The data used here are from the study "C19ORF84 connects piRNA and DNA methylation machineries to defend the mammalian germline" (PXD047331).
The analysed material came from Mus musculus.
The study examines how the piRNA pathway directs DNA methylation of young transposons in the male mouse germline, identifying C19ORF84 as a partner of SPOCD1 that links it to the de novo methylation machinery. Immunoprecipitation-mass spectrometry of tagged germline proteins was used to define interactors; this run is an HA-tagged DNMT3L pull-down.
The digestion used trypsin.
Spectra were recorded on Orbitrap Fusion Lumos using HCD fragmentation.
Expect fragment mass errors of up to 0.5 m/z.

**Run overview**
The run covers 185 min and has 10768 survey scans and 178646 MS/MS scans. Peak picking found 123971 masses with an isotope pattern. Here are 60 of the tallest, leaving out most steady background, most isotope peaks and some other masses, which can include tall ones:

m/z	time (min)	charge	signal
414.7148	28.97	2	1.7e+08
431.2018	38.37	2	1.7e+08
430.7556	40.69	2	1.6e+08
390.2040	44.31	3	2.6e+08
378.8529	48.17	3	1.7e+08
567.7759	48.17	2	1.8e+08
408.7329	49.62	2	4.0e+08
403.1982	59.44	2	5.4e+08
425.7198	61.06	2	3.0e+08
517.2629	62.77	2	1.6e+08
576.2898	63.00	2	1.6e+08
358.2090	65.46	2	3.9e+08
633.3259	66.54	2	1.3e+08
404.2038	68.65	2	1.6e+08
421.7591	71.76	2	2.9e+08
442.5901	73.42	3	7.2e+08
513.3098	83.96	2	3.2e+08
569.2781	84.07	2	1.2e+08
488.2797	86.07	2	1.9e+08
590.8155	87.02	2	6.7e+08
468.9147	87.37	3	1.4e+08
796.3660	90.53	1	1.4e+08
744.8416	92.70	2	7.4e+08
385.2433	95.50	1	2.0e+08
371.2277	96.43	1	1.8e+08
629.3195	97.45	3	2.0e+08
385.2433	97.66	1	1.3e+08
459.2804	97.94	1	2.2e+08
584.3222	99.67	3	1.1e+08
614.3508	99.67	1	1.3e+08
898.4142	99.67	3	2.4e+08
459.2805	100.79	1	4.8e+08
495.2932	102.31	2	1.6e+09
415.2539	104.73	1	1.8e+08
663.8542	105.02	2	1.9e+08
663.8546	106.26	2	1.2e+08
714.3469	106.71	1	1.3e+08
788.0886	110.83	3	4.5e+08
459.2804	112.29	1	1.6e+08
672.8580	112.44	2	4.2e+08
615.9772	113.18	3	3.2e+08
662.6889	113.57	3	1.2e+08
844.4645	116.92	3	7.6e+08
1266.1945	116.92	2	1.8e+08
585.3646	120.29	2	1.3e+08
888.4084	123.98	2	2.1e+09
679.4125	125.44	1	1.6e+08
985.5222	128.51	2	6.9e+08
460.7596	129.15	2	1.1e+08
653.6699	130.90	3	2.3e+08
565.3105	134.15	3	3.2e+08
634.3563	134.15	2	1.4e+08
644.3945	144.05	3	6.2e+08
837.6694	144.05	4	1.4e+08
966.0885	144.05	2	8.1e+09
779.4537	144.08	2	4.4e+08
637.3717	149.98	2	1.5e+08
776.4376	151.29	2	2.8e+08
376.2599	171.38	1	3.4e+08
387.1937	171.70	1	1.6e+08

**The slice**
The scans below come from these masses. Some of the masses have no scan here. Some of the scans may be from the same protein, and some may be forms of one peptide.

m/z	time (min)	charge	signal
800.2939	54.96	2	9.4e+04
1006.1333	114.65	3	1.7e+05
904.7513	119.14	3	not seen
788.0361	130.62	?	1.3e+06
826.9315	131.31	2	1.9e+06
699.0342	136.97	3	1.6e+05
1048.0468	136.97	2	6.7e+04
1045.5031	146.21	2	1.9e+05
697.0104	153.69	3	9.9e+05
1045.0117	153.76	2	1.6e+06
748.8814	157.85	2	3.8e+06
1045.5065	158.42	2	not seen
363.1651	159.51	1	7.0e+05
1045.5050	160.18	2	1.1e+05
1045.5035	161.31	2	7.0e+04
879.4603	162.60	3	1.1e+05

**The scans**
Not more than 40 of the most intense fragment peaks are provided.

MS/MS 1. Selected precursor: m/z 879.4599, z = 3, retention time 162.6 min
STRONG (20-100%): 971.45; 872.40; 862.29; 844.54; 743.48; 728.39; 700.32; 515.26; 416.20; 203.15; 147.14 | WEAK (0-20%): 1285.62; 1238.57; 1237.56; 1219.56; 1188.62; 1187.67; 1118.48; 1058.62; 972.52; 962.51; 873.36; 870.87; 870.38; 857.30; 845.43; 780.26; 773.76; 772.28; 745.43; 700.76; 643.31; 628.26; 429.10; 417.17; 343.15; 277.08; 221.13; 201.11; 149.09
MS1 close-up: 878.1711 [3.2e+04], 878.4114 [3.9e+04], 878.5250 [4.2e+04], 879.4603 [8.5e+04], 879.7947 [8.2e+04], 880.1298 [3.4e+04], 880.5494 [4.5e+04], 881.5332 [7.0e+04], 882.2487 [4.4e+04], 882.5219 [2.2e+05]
Peptide: LYGSTLNIDLFPALM(+15.99)VEDLVPGSR
Match confidence: good
From: Peroxidasin homolog (Pxdn, Q3UQ28)
Fragment matches: 416.20 [y4]; 872.40 [y8]; 971.45 [y9]; 515.26 [y5]; 743.48 [y7]; 700.32 [y13++]; 862.29 [b8]; 1285.62 [y12-NH3]; 417.17 [y4 isotope]; 1237.56 [b11]; 873.36 [y8 isotope]; 1118.48 [y10]; 972.52 [y9 isotope]; 643.31 [y12-NH3++ or y12-H2O++]; 277.08 [b2]; 628.26 [y6]; 773.76 [y14++]; 1219.56 [b11-H2O]

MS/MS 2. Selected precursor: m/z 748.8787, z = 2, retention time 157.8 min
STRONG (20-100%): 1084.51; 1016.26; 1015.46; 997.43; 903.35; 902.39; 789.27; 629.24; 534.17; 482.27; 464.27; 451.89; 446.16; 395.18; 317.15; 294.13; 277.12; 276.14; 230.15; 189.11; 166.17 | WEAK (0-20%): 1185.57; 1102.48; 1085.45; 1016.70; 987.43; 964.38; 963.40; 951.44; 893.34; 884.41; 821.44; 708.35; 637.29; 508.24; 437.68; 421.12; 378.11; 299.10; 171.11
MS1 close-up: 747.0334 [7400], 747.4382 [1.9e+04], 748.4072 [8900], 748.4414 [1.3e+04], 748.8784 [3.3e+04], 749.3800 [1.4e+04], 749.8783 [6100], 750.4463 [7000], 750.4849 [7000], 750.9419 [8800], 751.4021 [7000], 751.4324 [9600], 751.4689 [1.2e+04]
Peptide: LGPTLM(+15.99)C(+57.02)LLSTQF
Match confidence: good
From: Peroxidasin homolog (Pxdn, Q3UQ28)
Fragment matches: 1015.46 [y8]; 902.39 [b8]; 276.14 [y2-H2O]; 294.13 [y2]; 903.35 [b8 isotope]; 789.27 [b7]; 482.27 [b5 or y4]; 997.43 [y8-H2O or b9-H2O]; 1084.51 [b10-H2O]; 395.18 [y3]; 166.17 [y1]; 629.24 [b6]; 464.27 [b5-H2O]; 1085.45 [b10-H2O isotope]; 171.11 [b2]; 1185.57 [b11-H2O]; 708.35 [y6]; 1102.48 [b10]; 378.11 [y3-NH3]; 884.41 [b8-H2O]

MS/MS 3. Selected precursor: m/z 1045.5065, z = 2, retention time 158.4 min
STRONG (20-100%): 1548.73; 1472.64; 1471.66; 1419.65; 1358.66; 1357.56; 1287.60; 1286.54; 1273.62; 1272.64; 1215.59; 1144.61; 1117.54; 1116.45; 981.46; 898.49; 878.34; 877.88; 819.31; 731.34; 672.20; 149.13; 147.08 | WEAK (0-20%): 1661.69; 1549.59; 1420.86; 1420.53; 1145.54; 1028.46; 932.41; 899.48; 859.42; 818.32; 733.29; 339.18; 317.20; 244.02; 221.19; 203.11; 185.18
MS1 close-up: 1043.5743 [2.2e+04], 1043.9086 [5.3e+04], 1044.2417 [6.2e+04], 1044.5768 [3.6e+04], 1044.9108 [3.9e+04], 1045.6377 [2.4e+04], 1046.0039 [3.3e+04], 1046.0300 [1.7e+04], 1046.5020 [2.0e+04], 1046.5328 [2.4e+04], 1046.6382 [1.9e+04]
Peptide: GYDPSVNAGIFN(+0.98)AFATAAFR
Match confidence: tentative
From: Peroxidasin homolog (Pxdn, Q3UQ28), if the peptide is right
Fragment matches: 1472.64 [y14 isotope]; 1286.54 [y12]; 1471.66 [y14]; 1116.45 [y10]; 878.34 [y17++]; 1287.60 [y12 isotope]; 1357.56 [y13]; 203.11 [b2-H2O]; 221.19 [b2]; 733.29 [b7]

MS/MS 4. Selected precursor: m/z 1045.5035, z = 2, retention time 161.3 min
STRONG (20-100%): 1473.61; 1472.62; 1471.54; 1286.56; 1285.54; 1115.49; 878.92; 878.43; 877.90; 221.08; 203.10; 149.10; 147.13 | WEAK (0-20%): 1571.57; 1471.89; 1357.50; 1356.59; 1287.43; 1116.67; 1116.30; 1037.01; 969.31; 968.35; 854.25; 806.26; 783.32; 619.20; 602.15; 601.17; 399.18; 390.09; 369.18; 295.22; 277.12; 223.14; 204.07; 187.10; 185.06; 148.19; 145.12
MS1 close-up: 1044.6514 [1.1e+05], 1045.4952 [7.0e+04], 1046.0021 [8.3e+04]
Peptide: GYDPSVN(+0.98)AGIFNAFATAAFR
Match confidence: tentative
Runners-up: GYDPSVNAGIFN(+0.98)AFATAAFR [speculative]
From: Peroxidasin homolog (Pxdn, Q3UQ28)
Fragment matches for the leading candidate: 1471.54 [y14]; 1285.54 [y12]; 878.43 [y17++]; 221.08 [b2]; 1286.56 [y12 isotope]; 203.10 [b2-H2O]; 1115.49 [y10]; 1116.30 [y10 isotope]; 601.17 [b6-H2O]; 783.32 [y7]; 968.35 [y9]; 1356.59 [y13]; 854.25 [y8]; 1357.50 [y13 isotope]; 602.15 [b6-H2O isotope]; 619.20 [b6]; 969.31 [y9 isotope]

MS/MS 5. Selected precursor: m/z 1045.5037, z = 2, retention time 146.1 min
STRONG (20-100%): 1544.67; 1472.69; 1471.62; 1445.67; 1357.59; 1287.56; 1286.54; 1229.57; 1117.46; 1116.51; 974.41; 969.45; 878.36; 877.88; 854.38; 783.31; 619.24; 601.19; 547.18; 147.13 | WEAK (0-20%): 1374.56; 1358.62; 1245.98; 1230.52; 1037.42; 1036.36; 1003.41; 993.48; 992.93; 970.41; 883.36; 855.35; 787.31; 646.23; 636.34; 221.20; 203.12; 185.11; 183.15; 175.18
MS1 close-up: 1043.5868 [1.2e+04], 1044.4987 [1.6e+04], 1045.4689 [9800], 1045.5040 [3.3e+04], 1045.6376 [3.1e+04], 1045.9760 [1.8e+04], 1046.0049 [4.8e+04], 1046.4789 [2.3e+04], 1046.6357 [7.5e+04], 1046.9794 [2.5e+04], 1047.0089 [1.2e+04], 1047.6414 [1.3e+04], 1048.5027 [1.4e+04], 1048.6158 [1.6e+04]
Peptide: GYDPSVNAGIFN(+0.98)AFATAAFR
Match confidence: firm
From: Peroxidasin homolog (Pxdn, Q3UQ28)
Fragment matches: 1116.51 [y10]; 1471.62 [y14]; 1286.54 [y12]; 1472.69 [y14 isotope]; 969.45 [y9]; 1117.46 [y10 isotope]; 1357.59 [y13]; 1287.56 [y12 isotope]; 854.38 [y8]; 877.88 [y17++]; 783.31 [y7]; 547.18 [y5-H2O]; 601.19 [b6-H2O]; 619.24 [b6]; 974.41 [b10]; 1229.57 [y11]; 1037.42 [prec-NH3++]; 1358.62 [y13 isotope]; 1230.52 [y11 isotope]; 970.41 [y9 isotope]; 855.35 [y8 isotope]; 175.18 [y1]; 1036.36 [prec-H2O++]; 203.12 [b2-H2O]; 636.34 [y6]; 787.31 [b8-NH3]; 221.20 [b2]

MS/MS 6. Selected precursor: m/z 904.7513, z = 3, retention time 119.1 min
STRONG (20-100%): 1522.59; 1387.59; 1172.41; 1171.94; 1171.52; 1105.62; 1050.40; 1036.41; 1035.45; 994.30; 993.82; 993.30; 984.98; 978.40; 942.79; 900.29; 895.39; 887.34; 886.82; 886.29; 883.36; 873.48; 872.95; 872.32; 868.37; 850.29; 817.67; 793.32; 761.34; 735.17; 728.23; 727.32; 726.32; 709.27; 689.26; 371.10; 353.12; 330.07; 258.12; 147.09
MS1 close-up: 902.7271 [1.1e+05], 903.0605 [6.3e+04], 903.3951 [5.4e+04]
Peptide: EQIN(+0.98)QLTSYIDASNVYGSTDHEAR
Match confidence: tentative
Runners-up: EQINQ(+0.98)LTSYIDASNVYGSTDHEAR [speculative]; EQINQLTSYIDASN(+0.98)VYGSTDHEAR [speculative]
From: Peroxidasin homolog (Pxdn, Q3UQ28), if the peptide is right
Fragment matches for the leading candidate: 258.12 [b2]; 1050.40 [y19++]; 993.82 [y18++]; 1035.45 [y9]; 1171.94 [y21++]; 872.32 [y8]; 817.67 [y15++]; 761.34 [y14++]; 1036.41 [y9 isotope]; 942.79 [y17++]; 353.12 [b3-H2O]; 728.23 [y6]; 689.26 [b12++]; 709.27 [b6-H2O]; 371.10 [b3]

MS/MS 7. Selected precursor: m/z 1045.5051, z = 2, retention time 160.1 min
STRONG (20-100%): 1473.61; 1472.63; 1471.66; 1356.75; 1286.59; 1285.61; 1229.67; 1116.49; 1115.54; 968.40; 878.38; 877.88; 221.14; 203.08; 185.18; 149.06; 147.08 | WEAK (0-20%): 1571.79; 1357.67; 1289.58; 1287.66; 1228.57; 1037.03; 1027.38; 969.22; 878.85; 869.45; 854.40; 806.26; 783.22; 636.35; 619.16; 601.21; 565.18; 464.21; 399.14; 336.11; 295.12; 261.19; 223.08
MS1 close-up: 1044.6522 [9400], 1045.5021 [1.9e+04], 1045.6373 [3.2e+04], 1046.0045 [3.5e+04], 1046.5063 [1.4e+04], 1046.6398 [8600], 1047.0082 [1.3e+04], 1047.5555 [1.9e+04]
Same precursor as scan 5, but 14 min later. A modification may sit on another residue here, which would move the fragments between the two sites. Shared peaks include scan 5's b2, b6, y6, y7, y8 and y14.
Peptide: GYDPSVN(+0.98)AGIFNAFATAAFR
Match confidence: fair
Runners-up: GYDPSVNAGIFN(+0.98)AFATAAFR [speculative]
From: Peroxidasin homolog (Pxdn, Q3UQ28)
Fragment matches for the leading candidate: 1115.54 [y10]; 1472.63 [y14 isotope]; 1471.66 [y14]; 203.08 [b2-H2O]; 1285.61 [y12]; 878.38 [y17++]; 221.14 [b2]; 1286.59 [y12 isotope]; 1116.49 [y10 isotope]; 1356.75 [y13]; 968.40 [y9]; 1357.67 [y13 isotope]; 601.21 [b6-H2O]; 565.18 [y5]; 854.40 [y8]; 636.35 [y6]; 619.16 [b6]; 464.21 [y4]; 1228.57 [y11]; 336.11 [b3]; 1289.58 [b13-H2O]; 783.22 [y7]; 969.22 [y9 isotope]

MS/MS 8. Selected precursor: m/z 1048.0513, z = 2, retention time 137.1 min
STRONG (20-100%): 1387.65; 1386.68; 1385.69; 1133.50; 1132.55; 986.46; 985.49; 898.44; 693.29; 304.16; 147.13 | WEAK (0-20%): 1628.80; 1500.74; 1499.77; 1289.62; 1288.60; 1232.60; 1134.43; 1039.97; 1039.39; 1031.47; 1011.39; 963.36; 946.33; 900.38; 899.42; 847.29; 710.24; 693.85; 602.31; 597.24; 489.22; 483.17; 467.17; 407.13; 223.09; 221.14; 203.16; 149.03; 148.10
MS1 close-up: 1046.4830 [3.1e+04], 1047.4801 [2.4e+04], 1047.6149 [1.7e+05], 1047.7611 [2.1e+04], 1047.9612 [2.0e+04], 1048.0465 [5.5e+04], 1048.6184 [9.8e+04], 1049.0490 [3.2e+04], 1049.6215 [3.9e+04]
Peptide: LW(+3.99)YENPGVFSPAQLTQLK
Match confidence: good
From: Peroxidasin homolog (Pxdn, Q3UQ28)
Fragment matches: 1385.69 [y13]; 1386.68 [y13 isotope]; 147.13 [y1]; 1132.55 [y10]; 1133.50 [y10 isotope]; 898.44 [y8]; 985.49 [y9]; 304.16 [b2]; 986.46 [y9 isotope]; 1288.60 [y12]; 899.42 [y8 isotope]; 710.24 [b5]; 489.22 [y4]; 467.17 [b3]; 1289.62 [y12 isotope]; 1499.77 [y14]; 847.29 [b7-NH3]; 693.85 [y13++]; 1628.80 [y15]; 602.31 [y5]; 1039.97 [prec-NH3++]; 963.36 [b8]; 946.33 [b8-NH3]

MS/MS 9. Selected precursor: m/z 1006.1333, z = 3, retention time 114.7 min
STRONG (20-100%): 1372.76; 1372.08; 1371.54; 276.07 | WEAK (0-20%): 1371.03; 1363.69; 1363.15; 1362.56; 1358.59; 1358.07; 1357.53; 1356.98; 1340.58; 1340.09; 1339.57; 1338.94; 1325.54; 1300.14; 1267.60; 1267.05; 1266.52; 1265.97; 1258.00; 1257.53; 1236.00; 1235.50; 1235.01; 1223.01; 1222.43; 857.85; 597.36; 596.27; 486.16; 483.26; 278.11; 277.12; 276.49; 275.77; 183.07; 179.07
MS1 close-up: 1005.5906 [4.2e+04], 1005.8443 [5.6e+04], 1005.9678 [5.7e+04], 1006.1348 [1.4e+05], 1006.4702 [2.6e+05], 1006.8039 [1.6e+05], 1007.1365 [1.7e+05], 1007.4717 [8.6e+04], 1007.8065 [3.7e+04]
Peptide: SGKPLLPFATGPPTEC(+57.02)M(+15.99)RDENESPIPC(+57.02)
Match confidence: fair
From: Peroxidasin homolog (Pxdn, Q3UQ28), if the peptide is right
Fragment matches: 276.07 [y2]; 1371.54 [b25++]; 179.07 [y1]; 1266.52 [b23++]; 596.27 [b6]; 597.36 [b6 isotope]; 483.26 [b5]; 486.16 [y4]; 1222.43 [b22++]

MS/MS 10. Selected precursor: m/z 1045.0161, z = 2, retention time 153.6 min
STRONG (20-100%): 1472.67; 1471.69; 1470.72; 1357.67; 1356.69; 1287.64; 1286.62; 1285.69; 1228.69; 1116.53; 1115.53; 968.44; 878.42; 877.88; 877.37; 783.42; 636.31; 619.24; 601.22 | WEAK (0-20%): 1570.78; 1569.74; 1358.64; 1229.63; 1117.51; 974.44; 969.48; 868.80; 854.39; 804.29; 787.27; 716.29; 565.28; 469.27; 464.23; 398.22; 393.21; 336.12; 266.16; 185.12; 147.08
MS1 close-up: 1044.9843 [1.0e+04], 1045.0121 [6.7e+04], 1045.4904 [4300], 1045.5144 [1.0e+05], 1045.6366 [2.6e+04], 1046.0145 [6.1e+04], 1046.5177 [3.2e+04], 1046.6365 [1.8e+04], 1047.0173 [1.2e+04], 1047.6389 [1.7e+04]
Against scan 5, this peptide measures about 0.98 Da lighter. The peaks in common include scan 5's b6, b10, y6, y7, y8 and y17++.
Peptide: GYDPSVNAGIFNAFATAAFR
Match confidence: firm
From: Peroxidasin homolog (Pxdn, Q3UQ28)
Fragment matches: 1470.72 [y14]; 1471.69 [y14 isotope]; 1115.53 [y10]; 1285.69 [y12]; 1286.62 [y12 isotope]; 1116.53 [y10 isotope]; 877.88 [y17++]; 1356.69 [y13]; 1357.67 [y13 isotope]; 968.44 [y9]; 601.22 [b6-H2O]; 619.24 [b6]; 1228.69 [y11]; 636.31 [y6]; 783.42 [y7]; 969.48 [y9 isotope]; 804.29 [b8]; 854.39 [y8]; 1229.63 [y11 isotope]; 565.28 [y5]; 787.27 [b8-NH3]; 464.23 [y4]; 336.12 [b3]; 393.21 [y3]; 716.29 [b7-NH3]; 974.44 [b10]; 1569.74 [y15]

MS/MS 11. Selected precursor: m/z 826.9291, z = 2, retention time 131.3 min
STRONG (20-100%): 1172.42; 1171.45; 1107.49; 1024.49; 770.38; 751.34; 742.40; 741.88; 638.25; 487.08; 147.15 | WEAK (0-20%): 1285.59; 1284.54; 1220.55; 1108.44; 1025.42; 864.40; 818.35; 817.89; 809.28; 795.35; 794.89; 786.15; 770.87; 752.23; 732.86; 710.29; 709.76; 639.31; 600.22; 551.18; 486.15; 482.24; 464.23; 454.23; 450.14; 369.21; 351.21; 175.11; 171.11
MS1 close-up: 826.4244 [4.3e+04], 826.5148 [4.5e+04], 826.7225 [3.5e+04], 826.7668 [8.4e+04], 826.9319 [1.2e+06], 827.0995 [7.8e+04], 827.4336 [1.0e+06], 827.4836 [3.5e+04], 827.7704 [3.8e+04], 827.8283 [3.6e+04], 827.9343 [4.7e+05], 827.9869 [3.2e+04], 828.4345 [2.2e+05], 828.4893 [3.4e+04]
Compared with scan 2, the neutral mass is about 156.10 Da heavier. Recurring here: that scan's b2. Moved by the same mass: that scan's y2 to 450.14 (y3 here), y3 to 551.18 (y4 here), y6 to 864.40 (y7 here), y8 to 1171.45 (y9 here).
Peptide: LGPTLM(+15.99)C(+57.02)LLSTQFR
Match confidence: firm
From: Peroxidasin homolog (Pxdn, Q3UQ28)
Fragment matches: 741.88 [y12++]; 1171.45 [y9]; 1024.49 [y8]; 638.25 [y5]; 1172.42 [y9 isotope]; 751.34 [y6]; 770.38 [y13++]; 1025.42 [y8 isotope]; 1284.54 [y10]; 864.40 [y7]; 482.24 [b5]; 175.11 [y1]; 464.23 [b5-H2O]; 454.23 [a5]; 551.18 [y4]; 752.23 [y6 isotope]; 351.21 [b4-H2O]; 639.31 [y5 isotope]; 369.21 [b4]; 1285.59 [y10 isotope]; 817.89 [prec-H2O++]; 450.14 [y3]; 732.86 [y12-H2O++]; 171.11 [b2]

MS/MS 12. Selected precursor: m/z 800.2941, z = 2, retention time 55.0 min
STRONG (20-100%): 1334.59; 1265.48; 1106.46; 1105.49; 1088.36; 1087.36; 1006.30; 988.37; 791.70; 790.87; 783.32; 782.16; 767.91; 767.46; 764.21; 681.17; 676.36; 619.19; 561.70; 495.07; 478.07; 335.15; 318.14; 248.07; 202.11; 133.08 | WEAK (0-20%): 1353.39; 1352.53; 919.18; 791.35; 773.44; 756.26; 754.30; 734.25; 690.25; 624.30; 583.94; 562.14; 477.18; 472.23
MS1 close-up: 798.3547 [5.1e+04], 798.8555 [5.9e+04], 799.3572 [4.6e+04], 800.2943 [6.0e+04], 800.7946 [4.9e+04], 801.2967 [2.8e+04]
Peptide: FSDGQHC(+57.02)SSVC(+57.02)SND
Match confidence: firm
From: Peroxidasin homolog (Pxdn, Q3UQ28)
Fragment matches: 1105.49 [b10]; 495.07 [y4]; 1106.46 [b10 isotope]; 248.07 [y2]; 478.07 [y4-NH3]; 1087.36 [b10-H2O]; 1006.30 [b9]; 1265.48 [b11]; 791.70 [prec-H2O++]; 335.15 [y3]; 1088.36 [b10-H2O isotope]; 681.17 [y6]; 988.37 [b9-H2O]; 1334.59 [b12-H2O]; 919.18 [b8]; 1352.53 [b12]; 477.18 [y4-H2O]

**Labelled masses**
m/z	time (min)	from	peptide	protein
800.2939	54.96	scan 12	FSDGQHC(+57.02)SSVC(+57.02)SND	Pxdn
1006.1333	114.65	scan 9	SGKPLLPFATGPPTEC(+57.02)M(+15.99)RDENESPIPC(+57.02) (uncertain)	Pxdn, if the peptide is right
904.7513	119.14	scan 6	EQIN(+0.98)QLTSYIDASNVYGSTDHEAR (uncertain)	Pxdn, if the peptide is right
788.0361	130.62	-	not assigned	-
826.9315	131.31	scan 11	LGPTLM(+15.99)C(+57.02)LLSTQFR	Pxdn
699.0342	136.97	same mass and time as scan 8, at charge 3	LW(+3.99)YENPGVFSPAQLTQLK	Pxdn
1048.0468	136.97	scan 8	LW(+3.99)YENPGVFSPAQLTQLK	Pxdn
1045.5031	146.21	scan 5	GYDPSVNAGIFN(+0.98)AFATAAFR	Pxdn
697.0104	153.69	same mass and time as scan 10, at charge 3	GYDPSVNAGIFNAFATAAFR	Pxdn
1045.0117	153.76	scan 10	GYDPSVNAGIFNAFATAAFR	Pxdn
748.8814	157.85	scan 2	LGPTLM(+15.99)C(+57.02)LLSTQF	Pxdn
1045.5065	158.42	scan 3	GYDPSVNAGIFN(+0.98)AFATAAFR (uncertain)	Pxdn, if the peptide is right
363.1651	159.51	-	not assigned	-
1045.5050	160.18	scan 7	GYDPSVN(+0.98)AGIFNAFATAAFR (site uncertain)	Pxdn
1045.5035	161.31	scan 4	GYDPSVN(+0.98)AGIFNAFATAAFR (site uncertain)	Pxdn
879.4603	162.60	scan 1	LYGSTLNIDLFPALM(+15.99)VEDLVPGSR	Pxdn

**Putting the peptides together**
- Scans 1, 2, 4, 5, 7, 8, 10, 11 and 12: 6 peptides of Peroxidasin homolog (Pxdn, Q3UQ28). These scans cover residues 838-851, 1049-1068, 1201-1238 and 1246-1263 of its 1475 residues. Scans 3, 6 and 9 may belong here too.